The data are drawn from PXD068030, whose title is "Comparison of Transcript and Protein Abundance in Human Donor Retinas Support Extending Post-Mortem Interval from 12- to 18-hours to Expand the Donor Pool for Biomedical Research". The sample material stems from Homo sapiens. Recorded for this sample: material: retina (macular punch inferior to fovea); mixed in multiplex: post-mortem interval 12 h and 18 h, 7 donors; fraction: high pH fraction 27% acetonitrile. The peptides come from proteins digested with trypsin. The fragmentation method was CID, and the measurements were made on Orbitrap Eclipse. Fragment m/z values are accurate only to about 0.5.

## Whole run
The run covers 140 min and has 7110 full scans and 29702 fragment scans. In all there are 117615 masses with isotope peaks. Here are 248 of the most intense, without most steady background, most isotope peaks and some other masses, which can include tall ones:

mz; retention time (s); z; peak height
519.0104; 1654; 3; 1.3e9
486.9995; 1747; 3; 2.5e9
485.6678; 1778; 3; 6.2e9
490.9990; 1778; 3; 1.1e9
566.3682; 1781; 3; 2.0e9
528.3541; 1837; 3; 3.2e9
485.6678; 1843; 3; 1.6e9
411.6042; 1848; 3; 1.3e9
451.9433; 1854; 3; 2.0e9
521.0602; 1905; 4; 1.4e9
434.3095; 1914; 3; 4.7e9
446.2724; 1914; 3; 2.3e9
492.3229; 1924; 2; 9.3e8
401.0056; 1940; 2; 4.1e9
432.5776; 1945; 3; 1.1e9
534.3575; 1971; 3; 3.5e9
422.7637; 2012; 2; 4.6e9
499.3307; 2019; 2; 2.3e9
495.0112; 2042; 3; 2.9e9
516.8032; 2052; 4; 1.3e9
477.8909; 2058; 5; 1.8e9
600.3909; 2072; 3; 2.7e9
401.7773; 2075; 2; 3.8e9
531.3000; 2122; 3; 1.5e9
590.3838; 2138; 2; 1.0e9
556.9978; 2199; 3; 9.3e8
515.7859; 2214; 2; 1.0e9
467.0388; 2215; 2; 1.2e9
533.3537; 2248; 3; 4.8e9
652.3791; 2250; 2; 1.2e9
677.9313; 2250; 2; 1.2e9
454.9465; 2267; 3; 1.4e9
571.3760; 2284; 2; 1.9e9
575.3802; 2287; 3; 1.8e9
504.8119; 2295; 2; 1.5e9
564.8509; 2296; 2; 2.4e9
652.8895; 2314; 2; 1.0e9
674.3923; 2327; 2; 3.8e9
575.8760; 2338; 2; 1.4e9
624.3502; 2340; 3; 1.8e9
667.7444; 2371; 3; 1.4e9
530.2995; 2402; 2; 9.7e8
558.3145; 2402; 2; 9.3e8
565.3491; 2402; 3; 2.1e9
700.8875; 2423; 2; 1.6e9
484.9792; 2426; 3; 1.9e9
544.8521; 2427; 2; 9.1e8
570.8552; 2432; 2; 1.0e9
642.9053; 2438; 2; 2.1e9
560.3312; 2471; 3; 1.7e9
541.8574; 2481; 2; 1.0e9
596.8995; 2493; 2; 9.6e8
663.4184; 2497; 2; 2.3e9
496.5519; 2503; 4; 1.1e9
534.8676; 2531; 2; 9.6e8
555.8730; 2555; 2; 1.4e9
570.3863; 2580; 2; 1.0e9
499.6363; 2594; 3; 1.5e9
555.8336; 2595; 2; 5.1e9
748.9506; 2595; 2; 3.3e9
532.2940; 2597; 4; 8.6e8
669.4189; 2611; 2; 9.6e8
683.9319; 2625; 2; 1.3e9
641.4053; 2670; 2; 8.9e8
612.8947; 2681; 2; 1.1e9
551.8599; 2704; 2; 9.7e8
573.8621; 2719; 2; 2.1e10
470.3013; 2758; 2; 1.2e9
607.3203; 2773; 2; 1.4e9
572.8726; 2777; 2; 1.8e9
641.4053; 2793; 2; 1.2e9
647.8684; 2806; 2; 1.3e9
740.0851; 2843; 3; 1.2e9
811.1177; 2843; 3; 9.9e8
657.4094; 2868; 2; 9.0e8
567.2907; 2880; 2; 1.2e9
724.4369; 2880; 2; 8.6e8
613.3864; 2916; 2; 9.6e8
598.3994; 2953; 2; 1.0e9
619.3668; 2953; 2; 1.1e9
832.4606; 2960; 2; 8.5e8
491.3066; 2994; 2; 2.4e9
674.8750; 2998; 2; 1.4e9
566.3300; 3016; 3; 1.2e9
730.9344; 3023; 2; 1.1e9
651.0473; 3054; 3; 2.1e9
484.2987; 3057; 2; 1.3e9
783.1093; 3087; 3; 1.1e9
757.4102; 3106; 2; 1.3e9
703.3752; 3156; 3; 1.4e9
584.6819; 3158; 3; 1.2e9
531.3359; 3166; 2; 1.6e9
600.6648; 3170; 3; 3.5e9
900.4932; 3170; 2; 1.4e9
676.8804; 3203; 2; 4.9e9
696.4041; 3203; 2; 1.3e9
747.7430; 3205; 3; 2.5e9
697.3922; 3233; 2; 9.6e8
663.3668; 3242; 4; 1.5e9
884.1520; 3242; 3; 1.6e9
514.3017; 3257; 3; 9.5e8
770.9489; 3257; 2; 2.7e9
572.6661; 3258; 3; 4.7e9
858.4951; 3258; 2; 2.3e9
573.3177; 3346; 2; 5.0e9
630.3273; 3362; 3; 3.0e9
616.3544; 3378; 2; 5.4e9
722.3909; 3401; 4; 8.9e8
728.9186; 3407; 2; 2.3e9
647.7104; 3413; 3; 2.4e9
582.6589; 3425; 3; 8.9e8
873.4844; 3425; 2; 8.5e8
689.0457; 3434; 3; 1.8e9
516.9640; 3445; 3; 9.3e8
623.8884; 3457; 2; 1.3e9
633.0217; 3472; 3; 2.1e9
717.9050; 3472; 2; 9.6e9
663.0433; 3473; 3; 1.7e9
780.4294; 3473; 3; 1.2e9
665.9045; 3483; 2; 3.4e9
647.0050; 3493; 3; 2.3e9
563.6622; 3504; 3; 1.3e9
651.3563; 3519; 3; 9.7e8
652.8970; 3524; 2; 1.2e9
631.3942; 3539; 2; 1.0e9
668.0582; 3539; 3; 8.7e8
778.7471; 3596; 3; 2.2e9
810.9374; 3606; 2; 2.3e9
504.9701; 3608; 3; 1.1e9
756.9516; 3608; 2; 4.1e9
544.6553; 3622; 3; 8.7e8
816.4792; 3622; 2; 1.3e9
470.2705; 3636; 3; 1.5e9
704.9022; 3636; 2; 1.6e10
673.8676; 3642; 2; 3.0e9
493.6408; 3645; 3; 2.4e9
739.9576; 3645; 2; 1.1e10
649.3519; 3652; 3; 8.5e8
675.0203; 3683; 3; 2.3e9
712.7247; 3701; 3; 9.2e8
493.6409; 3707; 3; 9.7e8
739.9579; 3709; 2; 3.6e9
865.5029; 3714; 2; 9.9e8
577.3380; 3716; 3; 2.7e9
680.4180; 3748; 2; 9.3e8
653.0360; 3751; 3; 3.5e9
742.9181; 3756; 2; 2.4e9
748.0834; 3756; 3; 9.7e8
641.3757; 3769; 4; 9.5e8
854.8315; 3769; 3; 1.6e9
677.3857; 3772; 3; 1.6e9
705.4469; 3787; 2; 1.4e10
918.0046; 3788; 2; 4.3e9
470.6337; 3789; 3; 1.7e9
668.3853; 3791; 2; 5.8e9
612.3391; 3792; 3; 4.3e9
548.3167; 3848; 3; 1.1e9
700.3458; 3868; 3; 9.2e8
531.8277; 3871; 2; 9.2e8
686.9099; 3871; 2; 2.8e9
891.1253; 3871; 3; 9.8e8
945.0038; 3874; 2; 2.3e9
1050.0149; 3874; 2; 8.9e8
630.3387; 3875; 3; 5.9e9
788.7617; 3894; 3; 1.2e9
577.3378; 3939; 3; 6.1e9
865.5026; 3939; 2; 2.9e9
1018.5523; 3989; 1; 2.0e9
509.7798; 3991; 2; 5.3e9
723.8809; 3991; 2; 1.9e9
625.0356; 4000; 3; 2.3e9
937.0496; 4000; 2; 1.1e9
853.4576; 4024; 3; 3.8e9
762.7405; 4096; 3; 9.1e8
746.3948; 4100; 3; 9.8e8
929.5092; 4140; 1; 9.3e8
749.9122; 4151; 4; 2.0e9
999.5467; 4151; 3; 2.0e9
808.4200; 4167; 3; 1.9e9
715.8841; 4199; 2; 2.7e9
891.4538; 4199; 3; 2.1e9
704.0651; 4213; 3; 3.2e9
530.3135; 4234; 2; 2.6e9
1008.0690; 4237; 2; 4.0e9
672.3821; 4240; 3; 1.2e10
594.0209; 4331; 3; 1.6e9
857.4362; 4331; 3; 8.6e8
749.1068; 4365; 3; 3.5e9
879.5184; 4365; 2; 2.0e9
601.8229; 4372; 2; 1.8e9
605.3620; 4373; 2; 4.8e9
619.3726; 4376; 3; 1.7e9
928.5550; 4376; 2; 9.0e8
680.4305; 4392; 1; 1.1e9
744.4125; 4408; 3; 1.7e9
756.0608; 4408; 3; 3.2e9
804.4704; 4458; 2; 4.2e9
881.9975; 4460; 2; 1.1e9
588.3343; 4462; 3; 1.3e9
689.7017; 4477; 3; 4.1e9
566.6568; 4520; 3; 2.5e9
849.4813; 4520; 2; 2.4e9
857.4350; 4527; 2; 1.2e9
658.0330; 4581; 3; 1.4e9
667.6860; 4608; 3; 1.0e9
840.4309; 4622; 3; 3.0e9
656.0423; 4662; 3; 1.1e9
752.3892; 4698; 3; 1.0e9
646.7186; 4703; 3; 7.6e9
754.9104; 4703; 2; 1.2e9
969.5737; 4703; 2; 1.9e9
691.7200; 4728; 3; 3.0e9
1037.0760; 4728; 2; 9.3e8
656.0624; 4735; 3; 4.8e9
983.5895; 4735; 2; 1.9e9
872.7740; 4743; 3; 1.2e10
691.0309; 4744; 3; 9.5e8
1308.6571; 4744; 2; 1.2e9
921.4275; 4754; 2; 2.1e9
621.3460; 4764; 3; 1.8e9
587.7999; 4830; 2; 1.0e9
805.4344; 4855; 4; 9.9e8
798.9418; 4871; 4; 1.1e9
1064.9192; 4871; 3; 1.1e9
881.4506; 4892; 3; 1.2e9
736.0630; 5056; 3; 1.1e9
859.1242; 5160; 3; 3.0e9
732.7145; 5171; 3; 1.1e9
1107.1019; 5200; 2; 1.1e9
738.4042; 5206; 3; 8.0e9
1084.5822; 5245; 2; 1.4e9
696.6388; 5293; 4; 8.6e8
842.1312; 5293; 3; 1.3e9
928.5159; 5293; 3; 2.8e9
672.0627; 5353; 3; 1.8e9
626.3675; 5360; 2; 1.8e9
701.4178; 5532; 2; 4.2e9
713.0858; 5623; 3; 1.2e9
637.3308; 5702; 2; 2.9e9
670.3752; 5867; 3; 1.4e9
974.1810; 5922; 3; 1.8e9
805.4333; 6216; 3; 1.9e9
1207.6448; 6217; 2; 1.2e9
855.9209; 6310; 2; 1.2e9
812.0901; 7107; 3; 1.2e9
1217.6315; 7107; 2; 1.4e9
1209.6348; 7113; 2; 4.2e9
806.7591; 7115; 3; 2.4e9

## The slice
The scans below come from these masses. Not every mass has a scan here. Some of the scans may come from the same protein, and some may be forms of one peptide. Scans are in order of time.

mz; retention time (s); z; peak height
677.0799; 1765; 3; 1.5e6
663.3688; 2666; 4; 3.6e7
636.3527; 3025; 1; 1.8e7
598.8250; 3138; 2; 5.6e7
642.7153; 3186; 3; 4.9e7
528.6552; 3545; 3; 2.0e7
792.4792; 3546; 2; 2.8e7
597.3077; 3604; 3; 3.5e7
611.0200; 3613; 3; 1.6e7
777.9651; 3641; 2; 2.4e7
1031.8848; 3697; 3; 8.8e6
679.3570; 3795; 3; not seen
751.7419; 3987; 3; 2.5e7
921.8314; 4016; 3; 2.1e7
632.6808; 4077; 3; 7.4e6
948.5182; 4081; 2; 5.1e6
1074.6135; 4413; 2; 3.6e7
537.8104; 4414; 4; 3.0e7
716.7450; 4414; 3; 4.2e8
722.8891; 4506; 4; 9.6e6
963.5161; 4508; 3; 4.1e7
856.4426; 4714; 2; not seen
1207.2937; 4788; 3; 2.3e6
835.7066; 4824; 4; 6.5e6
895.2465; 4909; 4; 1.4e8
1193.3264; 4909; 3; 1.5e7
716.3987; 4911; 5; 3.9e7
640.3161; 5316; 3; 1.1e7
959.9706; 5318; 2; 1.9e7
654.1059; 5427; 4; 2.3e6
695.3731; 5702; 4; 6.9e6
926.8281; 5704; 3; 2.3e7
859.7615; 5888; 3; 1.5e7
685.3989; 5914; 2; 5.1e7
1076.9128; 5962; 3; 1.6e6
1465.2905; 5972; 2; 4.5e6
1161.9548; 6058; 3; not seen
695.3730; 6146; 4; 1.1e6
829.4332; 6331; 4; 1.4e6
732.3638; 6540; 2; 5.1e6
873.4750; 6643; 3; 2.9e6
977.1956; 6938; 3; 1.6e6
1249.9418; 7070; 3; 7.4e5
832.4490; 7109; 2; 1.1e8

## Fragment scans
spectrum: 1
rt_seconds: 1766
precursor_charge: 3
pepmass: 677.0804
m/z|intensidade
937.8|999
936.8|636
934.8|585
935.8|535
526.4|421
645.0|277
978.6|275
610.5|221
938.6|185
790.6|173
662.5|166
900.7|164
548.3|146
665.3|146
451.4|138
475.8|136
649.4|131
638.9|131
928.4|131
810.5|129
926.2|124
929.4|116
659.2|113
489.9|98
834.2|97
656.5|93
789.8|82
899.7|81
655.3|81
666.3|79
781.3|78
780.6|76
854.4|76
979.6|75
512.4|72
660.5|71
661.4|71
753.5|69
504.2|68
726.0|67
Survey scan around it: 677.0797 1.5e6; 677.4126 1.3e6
Fragment matches:
y(1) 451.4
b(3)(2+) 475.8
y(7)(2+) 489.9
b(4)(2+) 526.4
b(6)(2+) 610.5
b(7)(2+) 638.9
y(3)-17 649.4
b(9)(2+) 726.0
y(4) 753.5
b(10)(2+) 789.8
y(5) 810.5
y(7) 978.6
y(7) M+1 979.6
Top candidate: (+304.21)-K(+304.21)VNTPAGSSQK(+304.21) (prob. 99%)

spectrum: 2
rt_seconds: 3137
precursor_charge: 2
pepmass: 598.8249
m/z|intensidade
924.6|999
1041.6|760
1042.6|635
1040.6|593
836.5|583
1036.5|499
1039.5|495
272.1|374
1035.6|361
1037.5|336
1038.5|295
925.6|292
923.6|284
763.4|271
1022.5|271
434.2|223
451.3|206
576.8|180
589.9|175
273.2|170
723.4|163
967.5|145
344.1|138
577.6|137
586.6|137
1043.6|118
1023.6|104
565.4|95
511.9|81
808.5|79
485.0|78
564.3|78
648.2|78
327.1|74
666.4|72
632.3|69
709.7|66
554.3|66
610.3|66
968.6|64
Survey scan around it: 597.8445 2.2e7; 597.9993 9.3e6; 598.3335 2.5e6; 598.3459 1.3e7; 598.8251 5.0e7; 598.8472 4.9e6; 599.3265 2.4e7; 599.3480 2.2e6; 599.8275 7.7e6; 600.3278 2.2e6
Fragment matches:
y(2)-17 344.1
b(1) 434.2
b(2) 565.4
precursor-18(2+) 589.9
y(5) 632.3
b(3)-18 648.2
b(3) 666.4
b(4) 723.4
y(6) 763.4
a(5) 808.5
b(5) 836.5
b(6) 1022.5
b(6) M+1 1023.6
Top candidate: (+304.21)-EMTGIWR (prob. 65%); alternatively (+304.21)-EMTGLWR (prob. 35%)
Mass alone cannot separate the I and L versions.

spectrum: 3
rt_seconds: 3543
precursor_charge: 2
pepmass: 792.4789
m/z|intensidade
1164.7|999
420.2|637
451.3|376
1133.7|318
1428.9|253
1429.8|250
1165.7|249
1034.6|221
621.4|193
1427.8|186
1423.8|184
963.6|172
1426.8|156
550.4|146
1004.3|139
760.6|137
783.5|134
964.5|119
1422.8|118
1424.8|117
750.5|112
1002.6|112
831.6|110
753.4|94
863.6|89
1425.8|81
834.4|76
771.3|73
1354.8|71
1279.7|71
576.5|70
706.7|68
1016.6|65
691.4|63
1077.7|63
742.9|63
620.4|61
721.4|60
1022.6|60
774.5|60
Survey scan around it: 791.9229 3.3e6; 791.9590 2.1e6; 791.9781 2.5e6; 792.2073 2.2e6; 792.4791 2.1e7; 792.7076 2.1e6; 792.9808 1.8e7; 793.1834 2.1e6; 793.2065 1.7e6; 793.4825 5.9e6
Fragment matches:
b(1) 420.2
y(1) 451.3
b(4) 721.4
y(4) 750.5
precursor-18(2+) 783.5
b(5) 834.4
y(5) 863.6
a(7) 1034.6
y(7) 1077.7
b(8) 1133.7
y(8) 1164.7
y(8) M+1 1165.7
Top candidate: (+304.21)-DSITLLDAK(+304.21) (prob. 99%)

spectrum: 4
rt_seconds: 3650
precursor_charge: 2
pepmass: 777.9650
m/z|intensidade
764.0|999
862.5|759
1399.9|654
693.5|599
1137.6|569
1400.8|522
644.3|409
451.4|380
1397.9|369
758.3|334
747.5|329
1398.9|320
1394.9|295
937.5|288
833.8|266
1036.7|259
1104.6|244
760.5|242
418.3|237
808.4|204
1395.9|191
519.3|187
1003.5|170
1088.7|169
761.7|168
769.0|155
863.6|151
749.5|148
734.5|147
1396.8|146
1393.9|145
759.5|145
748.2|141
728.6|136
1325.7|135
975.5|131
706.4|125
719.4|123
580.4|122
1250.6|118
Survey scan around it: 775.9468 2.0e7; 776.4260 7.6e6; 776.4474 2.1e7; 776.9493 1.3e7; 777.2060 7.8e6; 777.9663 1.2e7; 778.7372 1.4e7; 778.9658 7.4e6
Fragment matches:
b(1) 418.3
y(1) 451.4
b(2) 519.3
y(2) 580.4
y(3) 693.5
b(4) 747.5
precursor-18(2+) 769.0
y(4) 808.4
b(5) 862.5
b(5) M+1 863.6
y(5) 937.5
b(6) 975.5
y(6) 1036.7
b(7) 1104.6
y(7) 1137.6
Top candidate: (+304.21)-LTVEDLEK(+304.21) (prob. 99%)

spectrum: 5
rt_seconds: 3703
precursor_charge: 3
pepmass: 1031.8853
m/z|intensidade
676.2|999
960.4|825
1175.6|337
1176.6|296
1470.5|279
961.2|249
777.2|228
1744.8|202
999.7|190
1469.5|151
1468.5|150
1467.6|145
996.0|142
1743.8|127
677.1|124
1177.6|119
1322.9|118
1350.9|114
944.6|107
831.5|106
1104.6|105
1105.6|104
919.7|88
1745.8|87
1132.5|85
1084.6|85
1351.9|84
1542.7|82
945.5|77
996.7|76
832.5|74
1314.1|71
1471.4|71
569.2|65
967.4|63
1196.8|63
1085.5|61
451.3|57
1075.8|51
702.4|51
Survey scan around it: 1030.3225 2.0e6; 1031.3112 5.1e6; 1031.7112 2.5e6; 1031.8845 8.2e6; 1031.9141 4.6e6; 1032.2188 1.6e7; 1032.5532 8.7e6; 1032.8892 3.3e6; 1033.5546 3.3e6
Fragment matches:
y(1) 451.3
y(6)(2+) 676.2
b(3) 702.4
y(8)(2+) 777.2
b(4) 831.5
b(5) 944.6
b(5) M+1 945.5
y(12)(2+) 960.4
y(13)(2+) 996.0
y(3) 996.7
y(14)(2+) 1075.8
b(6) 1104.6
y(15)(2+) 1132.5
b(7) 1175.6
b(7) M+1 1176.6
y(16)(2+) 1196.8
y(6) 1350.9
y(6) M+1 1351.9
b(13) 1743.8
Top candidate: (+304.21)-YYAELC(+57.02)APPGN(+0.98)SDPEQLK(+304.21)K(+304.21) (prob. 90%)

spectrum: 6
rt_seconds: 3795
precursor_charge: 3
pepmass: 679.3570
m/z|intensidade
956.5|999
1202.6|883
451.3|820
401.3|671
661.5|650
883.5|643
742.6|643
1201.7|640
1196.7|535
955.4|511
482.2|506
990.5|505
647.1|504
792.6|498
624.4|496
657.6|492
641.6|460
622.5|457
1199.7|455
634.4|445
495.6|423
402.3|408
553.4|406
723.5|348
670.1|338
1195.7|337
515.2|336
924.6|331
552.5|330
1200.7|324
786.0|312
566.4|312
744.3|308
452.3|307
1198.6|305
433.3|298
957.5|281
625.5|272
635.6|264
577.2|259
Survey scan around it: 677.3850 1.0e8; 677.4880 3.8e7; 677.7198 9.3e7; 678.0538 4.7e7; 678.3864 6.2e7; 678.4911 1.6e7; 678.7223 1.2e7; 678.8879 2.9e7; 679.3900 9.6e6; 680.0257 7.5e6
Fragment matches:
y(8)-18(2+) 433.3
y(4) 482.2
y(5) 553.4
b(8)(2+) 577.2
y(6) 624.4
b(3) 634.4
b(9)(2+) 657.6
y(7) 723.5
b(11)(2+) 742.6
y(8) 883.5
b(7) 990.5
Top candidate: (+304.21)-VETIGDAYC(+57.02)VAAGLHR (prob. 90%)

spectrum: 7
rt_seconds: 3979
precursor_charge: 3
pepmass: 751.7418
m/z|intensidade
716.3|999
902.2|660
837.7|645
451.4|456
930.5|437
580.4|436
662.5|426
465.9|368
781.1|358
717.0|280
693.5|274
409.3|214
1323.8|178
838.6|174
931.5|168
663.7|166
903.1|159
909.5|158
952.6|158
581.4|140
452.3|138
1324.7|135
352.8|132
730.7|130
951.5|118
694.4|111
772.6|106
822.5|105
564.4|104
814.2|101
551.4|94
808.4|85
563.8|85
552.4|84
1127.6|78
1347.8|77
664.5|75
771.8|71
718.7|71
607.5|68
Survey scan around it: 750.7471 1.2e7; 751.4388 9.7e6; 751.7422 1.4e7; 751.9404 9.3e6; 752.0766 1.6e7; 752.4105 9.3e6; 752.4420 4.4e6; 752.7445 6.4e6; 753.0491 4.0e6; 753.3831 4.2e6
Fragment matches:
b(3)(2+) 352.8
b(4)(2+) 409.3
y(1) 451.4
y(1) M+1 452.3
b(5)(2+) 465.9
b(7)(2+) 563.8
y(7)(2+) 564.4
y(2) 580.4
y(2) M+1 581.4
b(8)(2+) 607.5
y(9)(2+) 662.5
y(3) 693.5
y(3) M+1 694.4
b(10)(2+) 716.3
y(10)(2+) 718.7
b(11)-18(2+) 771.8
b(11)(2+) 781.1
y(4) 822.5
b(12)(2+) 837.7
b(13)(2+) 902.2
y(5) 909.5
b(5) 930.5
b(5) M+1 931.5
y(7) 1127.6
y(9) 1323.8
y(9) M+1 1324.7
Top candidate: (+304.21)-DHM(+15.99)LIPVSMSELEK(+304.21) (prob. 99%)

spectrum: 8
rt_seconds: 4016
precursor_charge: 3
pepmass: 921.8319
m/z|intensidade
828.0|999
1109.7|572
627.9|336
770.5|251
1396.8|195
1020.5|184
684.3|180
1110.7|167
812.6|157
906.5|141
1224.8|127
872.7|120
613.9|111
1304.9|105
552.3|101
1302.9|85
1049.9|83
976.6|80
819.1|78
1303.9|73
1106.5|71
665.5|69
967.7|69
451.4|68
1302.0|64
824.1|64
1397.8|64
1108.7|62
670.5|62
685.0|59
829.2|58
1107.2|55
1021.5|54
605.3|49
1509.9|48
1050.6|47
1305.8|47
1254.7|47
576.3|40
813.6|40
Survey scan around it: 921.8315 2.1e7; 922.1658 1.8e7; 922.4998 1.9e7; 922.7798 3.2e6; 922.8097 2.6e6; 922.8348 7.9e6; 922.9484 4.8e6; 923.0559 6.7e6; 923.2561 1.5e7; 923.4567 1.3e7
Fragment matches:
y(1) 451.4
y(2) 552.3
b(3) 576.3
b(10)(2+) 627.9
y(3) 665.5
y(9)(2+) 670.5
b(11)(2+) 684.3
b(13)(2+) 770.5
y(4) 812.6
y(4) M+1 813.6
b(14)-18(2+) 819.1
y(12)(2+) 824.1
b(14)(2+) 828.0
y(13)(2+) 872.7
b(7) 906.5
b(17)-18(2+) 967.7
b(17)(2+) 976.6
b(8) 1020.5
b(8) M+1 1021.5
b(18)(2+) 1049.9
b(19)(2+) 1106.5
y(7) 1109.7
y(7) M+1 1110.7
y(8) 1224.8
b(10) 1254.7
y(10) 1396.8
y(10) M+1 1397.8
y(11) 1509.9
Top candidate: (+304.21)-SIAGGTDNPHIGDDPSIFITK(+304.21) (prob. 99%)

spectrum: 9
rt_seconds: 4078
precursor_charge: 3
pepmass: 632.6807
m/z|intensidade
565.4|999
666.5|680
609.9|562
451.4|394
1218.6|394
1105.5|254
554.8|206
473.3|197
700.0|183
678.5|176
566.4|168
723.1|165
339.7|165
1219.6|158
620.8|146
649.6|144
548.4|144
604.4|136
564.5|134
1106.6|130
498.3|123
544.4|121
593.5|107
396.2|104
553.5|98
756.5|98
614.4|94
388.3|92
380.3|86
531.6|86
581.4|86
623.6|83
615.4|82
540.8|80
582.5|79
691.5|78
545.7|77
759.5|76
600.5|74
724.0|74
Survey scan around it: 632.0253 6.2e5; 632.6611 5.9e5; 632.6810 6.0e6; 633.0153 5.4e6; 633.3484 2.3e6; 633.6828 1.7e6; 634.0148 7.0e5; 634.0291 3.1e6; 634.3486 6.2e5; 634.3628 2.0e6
Fragment matches:
y(3)(2+) 339.7
b(7)(2+) 380.3
y(4)(2+) 396.2
y(1) 451.4
b(5) 498.3
b(10)-18(2+) 544.4
y(2)-17 548.4
b(10)(2+) 553.5
y(2) 565.4
y(2) M+1 566.4
b(6)-18 581.4
b(11)(2+) 609.9
y(8)(2+) 649.6
b(12)(2+) 666.5
y(3) 678.5
y(9)(2+) 700.0
y(10)(2+) 756.5
b(7) 759.5
b(10) 1105.5
b(10) M+1 1106.6
b(11) 1218.6
b(11) M+1 1219.6
Top candidate: VDGLLTC(+57.02)C(+57.02)SVLINK(+304.21) (prob. 99%)

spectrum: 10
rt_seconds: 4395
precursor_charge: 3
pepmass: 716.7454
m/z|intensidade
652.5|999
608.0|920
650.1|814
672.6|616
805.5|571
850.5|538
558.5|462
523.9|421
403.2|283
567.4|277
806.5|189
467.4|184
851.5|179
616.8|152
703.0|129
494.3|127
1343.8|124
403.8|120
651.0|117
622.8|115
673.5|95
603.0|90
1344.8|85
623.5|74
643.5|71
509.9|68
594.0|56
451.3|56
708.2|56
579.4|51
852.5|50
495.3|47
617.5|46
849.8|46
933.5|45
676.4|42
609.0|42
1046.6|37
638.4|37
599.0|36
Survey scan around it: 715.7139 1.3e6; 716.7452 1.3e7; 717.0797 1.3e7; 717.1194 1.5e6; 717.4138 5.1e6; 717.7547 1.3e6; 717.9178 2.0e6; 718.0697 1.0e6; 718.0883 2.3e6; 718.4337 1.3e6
Fragment matches:
y(4)(2+) 403.2
y(1) 451.3
y(2) 579.4
b(9)(2+) 622.8
b(3) 638.4
y(9)(2+) 650.1
b(10)(2+) 672.6
y(4) 805.5
y(4) M+1 806.5
b(13)(2+) 849.8
b(5) 850.5
b(5) M+1 851.5
b(10) 1343.8
b(10) M+1 1344.8
Top candidate: (+304.21)-AFDLVPPEAVPEQK(+304.21) (prob. 90%)

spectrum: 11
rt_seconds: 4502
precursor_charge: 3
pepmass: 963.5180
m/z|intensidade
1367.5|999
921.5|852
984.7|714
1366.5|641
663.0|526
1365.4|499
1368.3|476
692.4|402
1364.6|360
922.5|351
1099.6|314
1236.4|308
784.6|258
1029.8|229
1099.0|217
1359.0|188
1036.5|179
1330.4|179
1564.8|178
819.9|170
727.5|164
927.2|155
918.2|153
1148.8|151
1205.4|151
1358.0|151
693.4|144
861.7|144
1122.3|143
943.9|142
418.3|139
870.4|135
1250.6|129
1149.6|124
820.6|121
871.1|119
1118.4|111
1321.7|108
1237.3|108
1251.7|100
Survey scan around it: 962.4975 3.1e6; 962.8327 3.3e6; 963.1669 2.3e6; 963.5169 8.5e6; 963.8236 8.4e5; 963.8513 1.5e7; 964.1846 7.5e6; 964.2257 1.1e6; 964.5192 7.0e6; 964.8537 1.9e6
Fragment matches:
b(1) 418.3
b(6)(2+) 663.0
y(6) 692.4
y(6) M+1 693.4
b(7)(2+) 727.5
b(8)(2+) 784.6
b(9)(2+) 819.9
b(10)-18(2+) 861.7
b(10)(2+) 870.4
b(11)-18(2+) 918.2
y(9) 921.5
y(9) M+1 922.5
b(11)(2+) 927.2
b(12)(2+) 984.7
y(10) 1036.5
b(15)(2+) 1099.0
y(18)(2+) 1122.3
b(16)(2+) 1148.8
b(17)(2+) 1205.4
y(20)(2+) 1236.4
y(12) 1250.6
y(12) M+1 1251.7
y(13) 1321.7
b(20)(2+) 1358.0
y(15) 1564.8
Top candidate: (+304.21)-IVEMK(+304.21)DENATLDGGDVLFTGR (prob. 99%)

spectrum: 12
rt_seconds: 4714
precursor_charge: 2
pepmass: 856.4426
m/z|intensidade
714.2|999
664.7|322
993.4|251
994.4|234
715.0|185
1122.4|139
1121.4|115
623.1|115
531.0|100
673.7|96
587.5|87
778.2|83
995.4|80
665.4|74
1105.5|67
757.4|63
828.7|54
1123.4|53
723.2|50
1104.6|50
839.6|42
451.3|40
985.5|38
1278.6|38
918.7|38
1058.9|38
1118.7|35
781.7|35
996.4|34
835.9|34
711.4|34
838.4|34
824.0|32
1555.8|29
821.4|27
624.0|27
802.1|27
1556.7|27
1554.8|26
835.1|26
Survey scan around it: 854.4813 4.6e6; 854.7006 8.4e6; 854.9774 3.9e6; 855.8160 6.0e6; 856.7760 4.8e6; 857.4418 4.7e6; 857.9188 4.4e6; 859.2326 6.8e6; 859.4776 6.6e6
Fragment matches:
b(4) 778.2
y(6) 821.4
y(9) 1118.7
y(10) 1278.6
Top candidate: (+304.21)-EC(+57.02)PSIFAWEIR (prob. 60%); alternatively other (prob. 40%)

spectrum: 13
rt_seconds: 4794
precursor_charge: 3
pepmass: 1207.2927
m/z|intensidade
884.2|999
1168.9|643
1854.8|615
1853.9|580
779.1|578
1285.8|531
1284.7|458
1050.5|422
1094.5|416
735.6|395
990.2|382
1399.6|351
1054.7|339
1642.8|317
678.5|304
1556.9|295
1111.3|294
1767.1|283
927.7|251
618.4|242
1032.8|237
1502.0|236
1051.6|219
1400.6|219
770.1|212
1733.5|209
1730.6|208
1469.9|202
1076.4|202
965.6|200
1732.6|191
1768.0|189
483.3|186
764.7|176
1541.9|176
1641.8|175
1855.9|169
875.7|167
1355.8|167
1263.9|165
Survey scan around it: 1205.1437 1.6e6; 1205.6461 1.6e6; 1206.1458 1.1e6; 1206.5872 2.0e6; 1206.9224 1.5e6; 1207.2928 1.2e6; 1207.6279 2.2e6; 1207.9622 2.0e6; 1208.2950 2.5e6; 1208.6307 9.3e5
Fragment matches:
b(3)(2+) 483.3
y(6) 618.4
b(6)(2+) 678.5
b(7)(2+) 735.6
b(8)-18(2+) 770.1
b(8)(2+) 779.1
b(10)(2+) 884.2
y(17)(2+) 927.7
b(3) 965.6
b(12)(2+) 990.2
y(19)(2+) 1032.8
y(10) 1050.5
y(10) M+1 1051.6
b(13)(2+) 1054.7
y(20)(2+) 1076.4
b(14)(2+) 1111.3
b(15)(2+) 1168.9
y(12) 1284.7
b(17)(2+) 1285.8
b(6) 1355.8
y(13) 1399.6
y(13) M+1 1400.6
b(7) 1469.9
b(21)(2+) 1502.0
b(8) 1556.9
y(15) 1641.8
b(10) 1767.1
b(10) M+1 1768.0
y(17) 1853.9
y(17) M+1 1854.8
Top candidate: (+304.21)-K(+304.21)LDNYLNSPLPDEIDAYSTEDVTVSGR (prob. 90%)

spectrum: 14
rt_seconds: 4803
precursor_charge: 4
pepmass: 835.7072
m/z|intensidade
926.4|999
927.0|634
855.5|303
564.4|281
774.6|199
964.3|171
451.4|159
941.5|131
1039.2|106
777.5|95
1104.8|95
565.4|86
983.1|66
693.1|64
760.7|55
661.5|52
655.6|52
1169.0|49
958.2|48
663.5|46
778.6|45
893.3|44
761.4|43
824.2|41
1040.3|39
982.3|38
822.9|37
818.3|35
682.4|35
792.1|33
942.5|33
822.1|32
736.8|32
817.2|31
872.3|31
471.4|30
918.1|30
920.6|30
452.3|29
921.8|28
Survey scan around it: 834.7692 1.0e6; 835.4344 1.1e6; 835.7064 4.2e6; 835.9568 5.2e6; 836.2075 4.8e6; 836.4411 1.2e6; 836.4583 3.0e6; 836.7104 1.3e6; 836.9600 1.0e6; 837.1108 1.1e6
Fragment matches:
y(1) 451.4
y(1) M+1 452.3
y(2) 564.4
y(2) M+1 565.4
y(3) 663.5
y(4) 777.5
y(4) M+1 778.6
b(13)(2+) 918.1
a(3) 920.6
b(15)(2+) 1039.2
b(16)(2+) or b(5) 1104.8
Top candidate: (+304.21)-K(+304.21)NPGVGN(+0.98)GDDEAAELMQQVNVLK(+304.21) (prob. 75%); alternatively (+304.21)-K(+304.21)N(+0.98)PGVGNGDDEAAELMQQVNVLK(+304.21) (prob. 10%); alternatively other (prob. 15%)
The fragments leave the site open.

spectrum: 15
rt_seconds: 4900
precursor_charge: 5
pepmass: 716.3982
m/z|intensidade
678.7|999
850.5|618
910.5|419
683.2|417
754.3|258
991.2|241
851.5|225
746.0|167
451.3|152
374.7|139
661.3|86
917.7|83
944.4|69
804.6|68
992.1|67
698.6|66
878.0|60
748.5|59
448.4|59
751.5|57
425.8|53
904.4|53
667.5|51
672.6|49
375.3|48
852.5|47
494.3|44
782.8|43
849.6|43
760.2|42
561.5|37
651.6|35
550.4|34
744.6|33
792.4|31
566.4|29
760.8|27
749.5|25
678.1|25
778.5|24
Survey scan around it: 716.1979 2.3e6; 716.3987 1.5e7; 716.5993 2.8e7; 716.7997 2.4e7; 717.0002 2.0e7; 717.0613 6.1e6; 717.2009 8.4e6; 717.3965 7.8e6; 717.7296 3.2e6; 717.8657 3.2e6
Against scan 10, this peptide measures about 1429.74 Da heavier. The peaks in common include that scan's b(5), b(13)(2+) and y(1).
Fragment matches:
y(4)(2+) 374.7
y(1) 451.3
y(2) 550.4
y(3) 651.6
y(14)(3+) 746.0
y(4) 748.5
y(4) M+1 749.5
b(4) 751.5
b(13)(2+) 849.6
b(5) 850.5
b(5) M+1 851.5
y(19)(3+) 910.5
Top candidate: (+304.21)-AFDLVPPEAVPEQK(+304.21)DPDPEFPTVK(+304.21) (prob. 99%)

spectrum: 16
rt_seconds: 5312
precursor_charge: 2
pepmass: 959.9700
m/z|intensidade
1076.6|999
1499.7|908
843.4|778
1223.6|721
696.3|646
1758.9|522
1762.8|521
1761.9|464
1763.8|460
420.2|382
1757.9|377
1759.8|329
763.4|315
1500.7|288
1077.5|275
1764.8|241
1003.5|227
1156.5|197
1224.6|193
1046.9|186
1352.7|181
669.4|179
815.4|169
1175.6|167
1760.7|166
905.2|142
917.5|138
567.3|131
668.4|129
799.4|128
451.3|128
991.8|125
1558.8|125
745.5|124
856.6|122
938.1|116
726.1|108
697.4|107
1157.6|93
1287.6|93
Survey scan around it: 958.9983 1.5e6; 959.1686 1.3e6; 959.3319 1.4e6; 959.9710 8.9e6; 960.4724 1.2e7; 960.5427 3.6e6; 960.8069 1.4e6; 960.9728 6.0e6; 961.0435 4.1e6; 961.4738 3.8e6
Fragment matches:
b(1) 420.2
b(2) 567.3
a(3) 668.4
b(3) 696.3
b(3) M+1 697.4
y(6)-18 745.5
y(6) 763.4
a(4) 815.4
b(4) 843.4
y(9) 1076.6
y(9) M+1 1077.5
b(7) 1156.5
b(7) M+1 1157.6
y(10) 1223.6
y(10) M+1 1224.6
b(8) 1287.6
y(11) 1352.7
y(12) 1499.7
y(12) M+1 1500.7
b(11) 1558.8
Top candidate: (+304.21)-DFEFPSEMTGIWR (prob. 99%)

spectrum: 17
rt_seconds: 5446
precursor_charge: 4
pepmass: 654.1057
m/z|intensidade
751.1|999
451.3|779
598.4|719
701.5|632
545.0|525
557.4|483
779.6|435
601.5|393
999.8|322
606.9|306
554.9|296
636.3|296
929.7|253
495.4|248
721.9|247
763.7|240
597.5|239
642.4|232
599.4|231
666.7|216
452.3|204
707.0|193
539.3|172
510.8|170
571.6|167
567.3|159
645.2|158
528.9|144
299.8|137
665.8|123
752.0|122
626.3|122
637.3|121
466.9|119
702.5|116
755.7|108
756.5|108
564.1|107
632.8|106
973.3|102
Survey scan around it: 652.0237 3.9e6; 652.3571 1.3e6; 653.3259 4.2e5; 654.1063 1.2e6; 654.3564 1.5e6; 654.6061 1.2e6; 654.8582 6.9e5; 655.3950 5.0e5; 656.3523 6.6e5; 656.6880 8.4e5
Fragment matches:
y(2)(2+) 299.8
y(1) 451.3
y(1) M+1 452.3
y(7)(2+) 528.9
b(9)(2+) 545.0
y(8)(2+) 557.4
y(2) 598.4
y(2) M+1 599.4
b(10)(2+) 601.5
y(9)(2+) 606.9
y(10)(2+) 642.4
b(11)(2+) 665.8
b(12)(2+) 701.5
y(11)(2+) 707.0
b(13)(2+) 751.1
y(12)(2+) 763.7
b(14)(2+) 779.6
b(17)(2+) 929.7
b(18)(2+) 973.3
b(19)-18(2+) 999.8
Top candidate: (+304.21)-TPGSDVAGVIEAVGDNASAFK(+304.21) (prob. 90%)

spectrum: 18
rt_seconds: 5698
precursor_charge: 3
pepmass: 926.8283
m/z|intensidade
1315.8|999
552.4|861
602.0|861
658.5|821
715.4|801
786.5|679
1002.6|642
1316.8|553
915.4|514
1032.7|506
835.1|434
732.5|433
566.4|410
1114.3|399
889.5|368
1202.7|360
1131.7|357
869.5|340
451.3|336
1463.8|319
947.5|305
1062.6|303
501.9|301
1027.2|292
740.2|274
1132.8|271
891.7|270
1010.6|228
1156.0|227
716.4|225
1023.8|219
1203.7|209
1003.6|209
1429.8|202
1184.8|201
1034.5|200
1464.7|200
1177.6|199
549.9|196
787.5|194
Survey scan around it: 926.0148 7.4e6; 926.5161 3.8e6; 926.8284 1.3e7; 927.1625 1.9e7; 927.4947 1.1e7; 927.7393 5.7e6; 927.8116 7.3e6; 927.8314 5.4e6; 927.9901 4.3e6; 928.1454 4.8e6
Fragment matches:
y(1) 451.3
y(2) 552.4
b(9)(2+) 658.5
y(3) 715.4
y(3) M+1 716.4
y(10)(2+) 732.5
y(4) 786.5
y(4) M+1 787.5
b(5) 889.5
y(5) 915.4
b(6) 1002.6
b(6) M+1 1003.6
b(16)-18(2+) 1023.8
b(16)(2+) 1032.7
y(6) 1062.6
b(17)(2+) 1114.3
b(7) 1131.7
b(7) M+1 1132.8
y(7) 1177.6
b(8) 1202.7
b(8) M+1 1203.7
b(9) 1315.8
b(9) M+1 1316.8
b(10) 1429.8
y(10) 1463.8
y(10) M+1 1464.7
Top candidate: (+304.21)-ITEQLIEAINN(+0.98)GDFEAYTK(+304.21) (prob. 85%); alternatively (+304.21)-ITEQLIEAIN(+0.98)NGDFEAYTK(+304.21) (prob. 10%)
The fragments leave the site open.

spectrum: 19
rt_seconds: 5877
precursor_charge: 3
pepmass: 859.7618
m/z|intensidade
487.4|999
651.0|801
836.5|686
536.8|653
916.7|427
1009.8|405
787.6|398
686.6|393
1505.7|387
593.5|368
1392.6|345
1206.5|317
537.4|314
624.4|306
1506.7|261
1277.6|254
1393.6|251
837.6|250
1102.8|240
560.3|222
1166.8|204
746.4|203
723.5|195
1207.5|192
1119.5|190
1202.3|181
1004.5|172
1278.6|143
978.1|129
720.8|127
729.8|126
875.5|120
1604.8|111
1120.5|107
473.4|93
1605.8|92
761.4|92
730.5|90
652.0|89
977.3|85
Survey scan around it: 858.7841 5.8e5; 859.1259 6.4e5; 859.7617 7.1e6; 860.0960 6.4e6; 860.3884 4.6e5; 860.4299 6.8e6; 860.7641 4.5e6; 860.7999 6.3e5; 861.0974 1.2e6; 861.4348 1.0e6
Fragment matches:
b(6)(2+) 487.4
b(7)(2+) 536.8
y(4) 560.3
b(8)(2+) 593.5
b(3) 624.4
b(9)(2+) 651.0
b(10)(2+) 686.6
b(11)-18(2+) 720.8
b(4) 723.5
b(11)(2+) 729.8
y(5) 746.4
b(12)(2+) 787.6
b(5) 836.5
b(5) M+1 837.6
y(6) 875.5
b(14)(2+) 916.7
y(16)(2+) 977.3
y(7) 1004.5
b(15)(2+) 1009.8
b(16)(2+) 1102.8
y(8) 1119.5
y(8) M+1 1120.5
b(17)(2+) 1166.8
b(18)(2+) 1202.3
y(9) 1206.5
y(9) M+1 1207.5
y(10) 1277.6
y(10) M+1 1278.6
y(11) 1392.6
y(11) M+1 1393.6
y(12) 1505.7
y(12) M+1 1506.7
y(13) 1604.8
y(13) M+1 1605.8
Top candidate: (+304.21)-FGDVLHVIDASDEEWWQAR (prob. 99%)

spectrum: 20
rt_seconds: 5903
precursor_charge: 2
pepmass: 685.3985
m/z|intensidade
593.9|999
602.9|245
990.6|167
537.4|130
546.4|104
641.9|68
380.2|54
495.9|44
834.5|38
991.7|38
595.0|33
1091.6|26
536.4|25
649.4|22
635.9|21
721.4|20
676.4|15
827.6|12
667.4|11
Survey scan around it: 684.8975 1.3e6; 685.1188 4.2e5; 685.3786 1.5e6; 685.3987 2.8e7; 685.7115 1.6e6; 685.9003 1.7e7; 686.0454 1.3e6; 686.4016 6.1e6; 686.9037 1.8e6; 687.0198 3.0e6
Fragment matches:
y(3) 380.2
y(5) 536.4
y(6) 649.4
b(4) 721.4
b(5) 834.5
b(7) 990.6
b(7) M+1 991.7
b(8) 1091.6
Top candidate: (+304.21)-ESSIIGVTLF (prob. 90%)

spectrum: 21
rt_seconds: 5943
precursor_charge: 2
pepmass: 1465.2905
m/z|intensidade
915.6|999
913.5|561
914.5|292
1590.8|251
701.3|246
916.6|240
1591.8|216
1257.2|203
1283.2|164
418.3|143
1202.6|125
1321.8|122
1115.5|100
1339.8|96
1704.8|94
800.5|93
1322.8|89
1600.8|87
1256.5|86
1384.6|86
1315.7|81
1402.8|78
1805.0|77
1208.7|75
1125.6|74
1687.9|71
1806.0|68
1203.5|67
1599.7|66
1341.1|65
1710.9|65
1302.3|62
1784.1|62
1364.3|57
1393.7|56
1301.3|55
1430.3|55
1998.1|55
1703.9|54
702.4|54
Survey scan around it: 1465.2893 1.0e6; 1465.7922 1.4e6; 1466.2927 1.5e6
Fragment matches:
b(1) 418.3
b(4) 701.3
b(4) M+1 702.4
b(5) 800.5
y(9) 913.5
y(9) M+1 914.5
b(6) 915.6
b(6) M+1 916.6
y(11) 1115.5
b(8) 1125.6
y(12) 1202.6
y(12) M+1 1203.5
b(9)-18 1208.7
y(25)(2+) 1256.5
y(13) 1315.7
b(10)-18 1321.8
b(10)-18 M+1 1322.8
b(10) 1339.8
y(14) 1402.8
y(16) 1590.8
y(16) M+1 1591.8
y(17) 1703.9
b(14)-17 1710.9
y(18) 1805.0
y(18) M+1 1806.0
y(20)-17 1998.1
Top candidate: (+304.21)-IPADVDPLTITSSLSSDGVLTVN(+0.98)GPR (prob. 80%); alternatively other (prob. 20%)

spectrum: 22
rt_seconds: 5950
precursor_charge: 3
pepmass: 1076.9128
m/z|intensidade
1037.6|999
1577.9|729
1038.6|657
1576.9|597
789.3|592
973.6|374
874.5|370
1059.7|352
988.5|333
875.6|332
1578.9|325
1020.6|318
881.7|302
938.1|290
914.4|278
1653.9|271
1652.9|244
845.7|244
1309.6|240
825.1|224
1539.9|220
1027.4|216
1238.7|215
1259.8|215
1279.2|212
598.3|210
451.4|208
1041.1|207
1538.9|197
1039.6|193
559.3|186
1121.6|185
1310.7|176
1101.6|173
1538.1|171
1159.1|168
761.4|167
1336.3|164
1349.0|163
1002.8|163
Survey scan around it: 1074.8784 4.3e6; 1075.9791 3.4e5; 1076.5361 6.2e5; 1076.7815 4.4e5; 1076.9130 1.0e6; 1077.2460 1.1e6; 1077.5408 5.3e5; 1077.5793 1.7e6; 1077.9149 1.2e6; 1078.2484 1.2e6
Fragment matches:
y(5) 559.3
b(4) 761.4
y(7) or y(15)(2+) 789.3
y(16)(2+) 845.7
b(5) 874.5
y(9) 988.5
b(6)-17 1020.6
b(6) 1037.6
b(6) M+1 1038.6
y(10) 1101.6
y(11) 1238.7
y(12) 1309.6
y(12) M+1 1310.7
b(10) 1539.9
y(15) 1576.9
y(15) M+1 1577.9
b(11) 1652.9
b(11) M+1 1653.9
Top candidate: (+304.21)-NDINIYPEYILPGIAHLAQDDATIVR (prob. 90%)

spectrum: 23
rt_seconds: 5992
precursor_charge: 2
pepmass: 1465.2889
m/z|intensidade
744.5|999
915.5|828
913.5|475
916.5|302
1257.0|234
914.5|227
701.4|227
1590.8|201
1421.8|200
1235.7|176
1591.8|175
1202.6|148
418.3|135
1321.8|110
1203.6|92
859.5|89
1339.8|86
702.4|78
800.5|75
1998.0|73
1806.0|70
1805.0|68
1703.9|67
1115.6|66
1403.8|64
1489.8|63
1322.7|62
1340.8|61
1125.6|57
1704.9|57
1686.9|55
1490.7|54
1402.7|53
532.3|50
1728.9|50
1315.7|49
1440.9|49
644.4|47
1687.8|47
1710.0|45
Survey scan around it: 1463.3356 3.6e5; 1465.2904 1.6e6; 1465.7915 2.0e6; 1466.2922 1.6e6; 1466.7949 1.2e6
Fragment matches:
b(1) 418.3
y(6) 644.4
b(4) 701.4
b(4) M+1 702.4
b(5) 800.5
y(9) 913.5
y(9) M+1 914.5
b(6) 915.5
b(6) M+1 916.5
y(11) 1115.6
b(8) 1125.6
y(12) 1202.6
y(12) M+1 1203.6
y(25)(2+) 1257.0
y(13) 1315.7
b(10)-18 1321.8
b(10) 1339.8
b(10) M+1 1340.8
y(14) 1402.7
b(11) 1440.9
y(15) 1489.8
y(15) M+1 1490.7
y(16) 1590.8
y(16) M+1 1591.8
y(17)-17 1686.9
y(17)-17 M+1 1687.8
y(17) 1703.9
y(17) M+1 1704.9
b(14)-18 1710.0
y(18) 1805.0
y(18) M+1 1806.0
y(20)-17 1998.0
Top candidate: (+304.21)-IPADVDPLTITSSLSSDGVLTVN(+0.98)GPR (prob. 85%); alternatively other (prob. 15%)

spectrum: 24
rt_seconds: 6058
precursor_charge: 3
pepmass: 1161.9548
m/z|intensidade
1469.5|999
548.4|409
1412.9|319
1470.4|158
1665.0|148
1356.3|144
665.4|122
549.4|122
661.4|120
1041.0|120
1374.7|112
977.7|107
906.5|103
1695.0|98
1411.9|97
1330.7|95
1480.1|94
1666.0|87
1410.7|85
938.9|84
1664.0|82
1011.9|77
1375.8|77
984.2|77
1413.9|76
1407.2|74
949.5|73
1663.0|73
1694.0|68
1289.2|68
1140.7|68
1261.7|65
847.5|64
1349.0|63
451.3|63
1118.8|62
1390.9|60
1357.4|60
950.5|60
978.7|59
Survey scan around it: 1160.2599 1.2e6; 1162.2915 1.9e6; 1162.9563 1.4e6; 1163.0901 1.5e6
Fragment matches:
y(1) 451.3
y(2) 548.4
y(2) M+1 549.4
y(3) 661.4
b(4) 665.4
b(7) 906.5
a(8) 949.5
b(8) 977.7
b(8) M+1 978.7
y(16)(2+) 1118.8
b(20)-18(2+) 1140.7
y(23)(2+) 1410.7
b(15) 1663.0
b(15) M+1 1664.0
Top candidate: (+304.21)-SGTDGAIALTGVDEAYTLEEFQHLLPK(+304.21) (prob. 90%)

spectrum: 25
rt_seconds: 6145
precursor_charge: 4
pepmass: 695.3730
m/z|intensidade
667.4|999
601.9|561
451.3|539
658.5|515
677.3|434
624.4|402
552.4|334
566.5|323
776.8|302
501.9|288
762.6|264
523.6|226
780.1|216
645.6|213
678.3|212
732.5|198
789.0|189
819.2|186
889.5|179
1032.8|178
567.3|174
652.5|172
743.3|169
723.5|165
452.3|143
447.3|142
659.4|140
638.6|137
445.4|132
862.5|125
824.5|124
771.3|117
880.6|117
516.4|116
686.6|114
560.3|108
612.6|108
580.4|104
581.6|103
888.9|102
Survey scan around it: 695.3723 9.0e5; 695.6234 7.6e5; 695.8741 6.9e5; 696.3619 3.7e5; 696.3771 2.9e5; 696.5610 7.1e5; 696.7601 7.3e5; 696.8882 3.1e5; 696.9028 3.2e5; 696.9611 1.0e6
The same neutral mass as scan 18, at another charge, but 7 min later. Shared peaks include scan 18's b(5), b(9)(2+), b(16)(2+), y(1), y(2) and y(10)(2+).
Fragment matches:
y(1) 451.3
y(1) M+1 452.3
y(2) 552.4
b(7)(2+) 566.5
b(9)(2+) 658.5
y(10)(2+) 732.5
y(11)(2+) 789.0
y(12)(2+) 824.5
y(13)(2+) 888.9
b(5) 889.5
b(16)(2+) 1032.8
Top candidate: (+304.21)-ITEQLIEAINN(+0.98)GDFEAYTK(+304.21) (prob. 75%); alternatively (+304.21)-ITEQLIEAIN(+0.98)NGDFEAYTK(+304.21) (prob. 10%)
The fragments leave the site open.

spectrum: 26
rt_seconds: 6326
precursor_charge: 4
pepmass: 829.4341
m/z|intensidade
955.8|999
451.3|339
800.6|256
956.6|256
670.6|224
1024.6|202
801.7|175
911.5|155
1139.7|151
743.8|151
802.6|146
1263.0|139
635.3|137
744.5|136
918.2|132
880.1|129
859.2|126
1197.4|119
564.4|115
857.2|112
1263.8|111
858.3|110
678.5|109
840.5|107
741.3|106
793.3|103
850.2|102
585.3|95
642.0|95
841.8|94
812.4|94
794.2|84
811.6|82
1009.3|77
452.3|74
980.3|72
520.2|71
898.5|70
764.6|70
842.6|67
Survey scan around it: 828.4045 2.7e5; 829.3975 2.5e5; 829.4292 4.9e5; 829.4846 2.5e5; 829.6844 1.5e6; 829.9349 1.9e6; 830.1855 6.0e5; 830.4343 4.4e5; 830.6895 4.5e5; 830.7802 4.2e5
Fragment matches:
y(1) 451.3
y(1) M+1 452.3
y(2) 564.4
b(8)(2+) 642.0
y(3) 678.5
y(17)-18(3+) 764.6
b(11)(2+) 800.6
b(12)(2+) 857.2
b(18)(2+) 1197.4
b(19)(2+) 1263.0
Top candidate: (+304.21)-QEDAEEYLGFILN(+0.98)GLHEEMLNLK(+304.21) (prob. 80%); alternatively other (prob. 20%)

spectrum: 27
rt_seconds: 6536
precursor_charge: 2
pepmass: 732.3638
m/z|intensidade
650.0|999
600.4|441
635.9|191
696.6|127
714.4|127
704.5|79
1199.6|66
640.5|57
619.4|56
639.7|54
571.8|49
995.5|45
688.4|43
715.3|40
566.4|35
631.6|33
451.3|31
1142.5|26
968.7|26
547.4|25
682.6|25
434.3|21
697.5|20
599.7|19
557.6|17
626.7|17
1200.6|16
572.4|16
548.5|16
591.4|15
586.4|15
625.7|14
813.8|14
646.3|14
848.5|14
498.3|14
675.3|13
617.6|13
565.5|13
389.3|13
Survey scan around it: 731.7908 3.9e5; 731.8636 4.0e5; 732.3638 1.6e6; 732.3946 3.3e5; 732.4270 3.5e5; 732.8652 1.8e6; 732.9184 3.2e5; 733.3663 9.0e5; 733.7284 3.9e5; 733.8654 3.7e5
Fragment matches:
b(1) 434.3
y(4)-18 451.3
b(2) 547.4
b(4) 848.5
b(5) 995.5
b(6) 1142.5
b(7) 1199.6
b(7) M+1 1200.6
Top candidate: (+304.21)-EIWDM(+15.99)FGVF (prob. 90%)

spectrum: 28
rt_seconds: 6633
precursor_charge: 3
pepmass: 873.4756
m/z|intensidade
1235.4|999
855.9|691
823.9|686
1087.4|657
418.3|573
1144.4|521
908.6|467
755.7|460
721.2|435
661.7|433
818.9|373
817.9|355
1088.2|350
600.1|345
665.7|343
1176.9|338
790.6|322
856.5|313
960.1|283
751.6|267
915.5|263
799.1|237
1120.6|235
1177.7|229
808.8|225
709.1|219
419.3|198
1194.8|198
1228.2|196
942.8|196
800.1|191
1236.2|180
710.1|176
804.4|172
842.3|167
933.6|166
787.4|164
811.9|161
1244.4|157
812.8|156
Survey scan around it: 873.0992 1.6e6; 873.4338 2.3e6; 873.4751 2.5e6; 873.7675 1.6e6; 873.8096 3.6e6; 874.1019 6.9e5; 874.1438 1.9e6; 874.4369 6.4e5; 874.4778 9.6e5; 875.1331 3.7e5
Relative to scan 23, this peptide measures about 311.16 Da lighter. The peaks in common include that scan's b(1) and b(6). Moved by the same mass: that scan's y(11) to 804.4 (y(8) here).
Fragment matches:
b(1) 418.3
b(1) M+1 419.3
b(11)(2+) 721.2
b(12)-18(2+) 755.7
y(8)-17 787.4
b(13)-18(2+) 799.1
y(8) 804.4
b(6) 915.5
b(19)(2+) 1087.4
Top candidate: (+304.21)-IPADVDPLTITSSLSSDGVLTVN (prob. 60%); alternatively other (prob. 40%)

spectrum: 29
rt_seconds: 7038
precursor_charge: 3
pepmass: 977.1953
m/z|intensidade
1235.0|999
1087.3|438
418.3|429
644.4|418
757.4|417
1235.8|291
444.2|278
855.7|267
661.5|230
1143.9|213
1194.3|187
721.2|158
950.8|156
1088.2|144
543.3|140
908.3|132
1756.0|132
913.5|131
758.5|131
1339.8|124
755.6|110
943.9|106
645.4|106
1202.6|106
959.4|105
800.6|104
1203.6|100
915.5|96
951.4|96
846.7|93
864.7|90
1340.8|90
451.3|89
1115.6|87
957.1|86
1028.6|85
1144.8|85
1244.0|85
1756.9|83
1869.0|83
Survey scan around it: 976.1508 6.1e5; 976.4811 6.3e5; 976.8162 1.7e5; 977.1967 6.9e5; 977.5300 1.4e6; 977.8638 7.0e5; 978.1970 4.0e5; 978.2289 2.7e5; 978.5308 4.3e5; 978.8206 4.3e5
The same neutral mass as scan 23, in a different charge state, but 17 min later. Shared peaks include scan 23's b(1), b(5), b(6), b(10), y(6), y(9) and y(12).
Fragment matches:
b(1) 418.3
y(4) 444.2
y(5) 543.3
y(6) 644.4
y(6) M+1 645.4
b(11)(2+) 721.2
y(7) 757.4
y(7) M+1 758.5
b(5) 800.6
b(14)-18(2+) 855.7
b(14)(2+) 864.7
b(15)(2+) 908.3
y(9) 913.5
b(6) 915.5
y(19)(2+) 959.4
y(10) 1028.6
b(19)(2+) 1087.3
b(20)(2+) 1143.9
b(21)(2+) 1194.3
y(12) 1202.6
y(12) M+1 1203.6
b(22)-18(2+) 1235.0
b(22)(2+) 1244.0
b(10) 1339.8
b(10) M+1 1340.8
Top candidate: (+304.21)-IPADVDPLTITSSLSSDGVLTVN(+0.98)GPR (prob. 90%)

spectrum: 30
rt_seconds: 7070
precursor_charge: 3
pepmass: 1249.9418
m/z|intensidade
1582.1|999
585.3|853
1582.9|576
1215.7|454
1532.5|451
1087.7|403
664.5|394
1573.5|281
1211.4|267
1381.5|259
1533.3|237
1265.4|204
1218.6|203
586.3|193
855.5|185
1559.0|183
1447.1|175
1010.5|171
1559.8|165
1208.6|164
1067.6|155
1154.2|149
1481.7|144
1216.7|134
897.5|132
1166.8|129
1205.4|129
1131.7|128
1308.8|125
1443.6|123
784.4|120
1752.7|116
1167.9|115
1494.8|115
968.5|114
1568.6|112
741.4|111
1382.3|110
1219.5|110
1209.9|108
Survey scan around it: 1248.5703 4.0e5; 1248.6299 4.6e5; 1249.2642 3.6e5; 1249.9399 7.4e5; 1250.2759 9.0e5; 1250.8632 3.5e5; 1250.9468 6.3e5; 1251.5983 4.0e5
Fragment matches:
y(5) 585.3
y(5) M+1 586.3
b(3) 664.5
y(7) 741.4
y(8) 855.5
y(9) 968.5
b(15)(2+) 1087.7
y(10) 1131.7
b(17)(2+) 1208.6
y(11) 1218.6
y(11) M+1 1219.5
b(18)(2+) 1265.4
b(19)(2+) 1308.8
b(20)-18(2+) 1381.5
y(13)-17 1443.6
b(21)(2+) 1447.1
b(10) 1481.7
b(22)-18(2+) 1494.8
b(23)(2+) 1532.5
b(24)(2+) 1582.1
b(12)-17 1752.7
Top candidate: (+304.21)-FLVPDMMDDIC(+57.02)QEQFLELSYLNGVPEPSR with an M+1 precursor (prob. 90%)

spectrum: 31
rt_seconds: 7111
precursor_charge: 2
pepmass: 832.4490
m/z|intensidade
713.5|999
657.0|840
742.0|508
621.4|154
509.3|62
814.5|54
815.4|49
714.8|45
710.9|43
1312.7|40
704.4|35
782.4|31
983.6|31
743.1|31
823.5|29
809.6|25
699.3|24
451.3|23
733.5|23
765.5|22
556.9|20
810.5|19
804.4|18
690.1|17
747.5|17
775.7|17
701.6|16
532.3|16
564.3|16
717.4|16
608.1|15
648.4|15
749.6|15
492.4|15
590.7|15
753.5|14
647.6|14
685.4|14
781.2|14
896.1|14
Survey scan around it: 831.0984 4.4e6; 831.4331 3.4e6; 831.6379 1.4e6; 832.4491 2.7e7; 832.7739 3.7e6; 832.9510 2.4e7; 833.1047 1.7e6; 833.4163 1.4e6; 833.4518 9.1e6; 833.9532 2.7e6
Fragment matches:
b(4) 765.5
precursor-18(2+) 823.5
b(6) 983.6
b(9) 1312.7
Top candidate: (+304.21)-TVLFAFEEAIGY (prob. 90%)

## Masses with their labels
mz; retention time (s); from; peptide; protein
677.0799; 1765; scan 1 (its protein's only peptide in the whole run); (+304.21)-K(+304.21)VNTPAGSSQK(+304.21); VPS72 (rests on one peptide)
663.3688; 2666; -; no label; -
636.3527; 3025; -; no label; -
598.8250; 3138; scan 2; (+304.21)-EMTGIWR (I or L uncertain); CLIC6 (or a close relative)
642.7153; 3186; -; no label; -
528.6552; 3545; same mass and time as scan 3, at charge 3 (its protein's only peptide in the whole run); (+304.21)-DSITLLDAK(+304.21); MTBP (rests on one peptide)
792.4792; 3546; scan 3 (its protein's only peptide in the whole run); (+304.21)-DSITLLDAK(+304.21); MTBP (rests on one peptide)
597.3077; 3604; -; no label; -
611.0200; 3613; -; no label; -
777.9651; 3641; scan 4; (+304.21)-LTVEDLEK(+304.21); MAPRE1
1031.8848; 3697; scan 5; (+304.21)-YYAELC(+57.02)APPGN(+0.98)SDPEQLK(+304.21)K(+304.21); PGM2
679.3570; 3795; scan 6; (+304.21)-VETIGDAYC(+57.02)VAAGLHR; GUCY1A2
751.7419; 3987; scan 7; (+304.21)-DHM(+15.99)LIPVSMSELEK(+304.21); DDAH1
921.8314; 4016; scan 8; (+304.21)-SIAGGTDNPHIGDDPSIFITK(+304.21); DLG4
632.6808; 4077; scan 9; VDGLLTC(+57.02)C(+57.02)SVLINK(+304.21); DDAH1
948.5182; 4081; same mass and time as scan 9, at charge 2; VDGLLTC(+57.02)C(+57.02)SVLINK(+304.21); DDAH1
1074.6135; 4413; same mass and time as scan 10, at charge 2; (+304.21)-AFDLVPPEAVPEQK(+304.21); PGM2
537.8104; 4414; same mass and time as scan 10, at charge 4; (+304.21)-AFDLVPPEAVPEQK(+304.21); PGM2
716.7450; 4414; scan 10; (+304.21)-AFDLVPPEAVPEQK(+304.21); PGM2
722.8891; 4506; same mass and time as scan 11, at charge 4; (+304.21)-IVEMK(+304.21)DENATLDGGDVLFTGR; DDAH1
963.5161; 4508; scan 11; (+304.21)-IVEMK(+304.21)DENATLDGGDVLFTGR; DDAH1
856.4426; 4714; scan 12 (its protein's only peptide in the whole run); (+304.21)-EC(+57.02)PSIFAWEIR (uncertain); PAX6, if the peptide is right (rests on one peptide)
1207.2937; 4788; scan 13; (+304.21)-K(+304.21)LDNYLNSPLPDEIDAYSTEDVTVSGR; CLIC6
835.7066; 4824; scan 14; (+304.21)-K(+304.21)NPGVGN(+0.98)GDDEAAELMQQVNVLK(+304.21) (site uncertain); MAPRE1
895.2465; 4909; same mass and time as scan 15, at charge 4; (+304.21)-AFDLVPPEAVPEQK(+304.21)DPDPEFPTVK(+304.21); PGM2
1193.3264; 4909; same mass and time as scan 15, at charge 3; (+304.21)-AFDLVPPEAVPEQK(+304.21)DPDPEFPTVK(+304.21); PGM2
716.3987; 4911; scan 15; (+304.21)-AFDLVPPEAVPEQK(+304.21)DPDPEFPTVK(+304.21); PGM2
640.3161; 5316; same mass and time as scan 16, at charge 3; (+304.21)-DFEFPSEMTGIWR; CLIC6
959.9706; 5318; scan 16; (+304.21)-DFEFPSEMTGIWR; CLIC6
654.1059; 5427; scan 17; (+304.21)-TPGSDVAGVIEAVGDNASAFK(+304.21); CRYZ
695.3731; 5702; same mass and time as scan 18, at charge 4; (+304.21)-ITEQLIEAINN(+0.98)GDFEAYTK(+304.21) (site uncertain); CAMK2G
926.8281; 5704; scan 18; (+304.21)-ITEQLIEAINN(+0.98)GDFEAYTK(+304.21) (site uncertain); CAMK2G
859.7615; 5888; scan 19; (+304.21)-FGDVLHVIDASDEEWWQAR; DLG4
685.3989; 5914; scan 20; (+304.21)-ESSIIGVTLF; CRYZ
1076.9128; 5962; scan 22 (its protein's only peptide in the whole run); (+304.21)-NDINIYPEYILPGIAHLAQDDATIVR; PIK3R4 (rests on one peptide)
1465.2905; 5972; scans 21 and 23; (+304.21)-IPADVDPLTITSSLSSDGVLTVN(+0.98)GPR; CRYAB
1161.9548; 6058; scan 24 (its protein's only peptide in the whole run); (+304.21)-SGTDGAIALTGVDEAYTLEEFQHLLPK(+304.21); XPNPEP3 (rests on one peptide)
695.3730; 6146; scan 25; (+304.21)-ITEQLIEAINN(+0.98)GDFEAYTK(+304.21) (site uncertain); CAMK2G
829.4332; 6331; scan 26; (+304.21)-QEDAEEYLGFILN(+0.98)GLHEEMLNLK(+304.21) (uncertain); USP10, if the peptide is right
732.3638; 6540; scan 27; (+304.21)-EIWDM(+15.99)FGVF; NDUFS3
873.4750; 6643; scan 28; (+304.21)-IPADVDPLTITSSLSSDGVLTVN (uncertain); CRYAB, if the peptide is right
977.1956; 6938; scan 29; (+304.21)-IPADVDPLTITSSLSSDGVLTVN(+0.98)GPR; CRYAB
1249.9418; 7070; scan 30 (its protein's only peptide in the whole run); (+304.21)-FLVPDMMDDIC(+57.02)QEQFLELSYLNGVPEPSR with an M+1 precursor; KHDRBS1 (rests on one peptide)
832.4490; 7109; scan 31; (+304.21)-TVLFAFEEAIGY; PGM2

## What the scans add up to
- Scans 2, 13 and 16: 3 peptides of Chloride intracellular channel protein 6 (CLIC6, Q96NY7). These scans cover residues 602-628 and 659-671 of its 704 residues. 1 of the peptides could also come from a close relative.
- Scans 4 and 14: 2 peptides of Microtubule-associated protein RP/EB family member 1 (MAPRE1, Q15691). These scans cover residues 182-212 of its 268 residues.
- Scans 5, 10, 15 and 31: 4 peptides of Phosphopentomutase (PGM2, Q96G03). These scans cover residues 269-292, 418-429 and 568-586 of its 612 residues.
- Scans 7, 9 and 11: 3 peptides of N(G),N(G)-dimethylarginine dimethylaminohydrolase 1 (DDAH1, O94760). These scans cover residues 116-136 and 254-281 of its 285 residues.
- Scans 8 and 19: 2 peptides of Disks large homolog 4 (DLG4, P78352). These scans cover residues 78-98 and 456-474 of its 724 residues.
- Scans 17 and 20: 2 peptides of Quinone oxidoreductase (CRYZ, Q08257). These scans cover residues 68-88 and 263-272 of its 329 residues.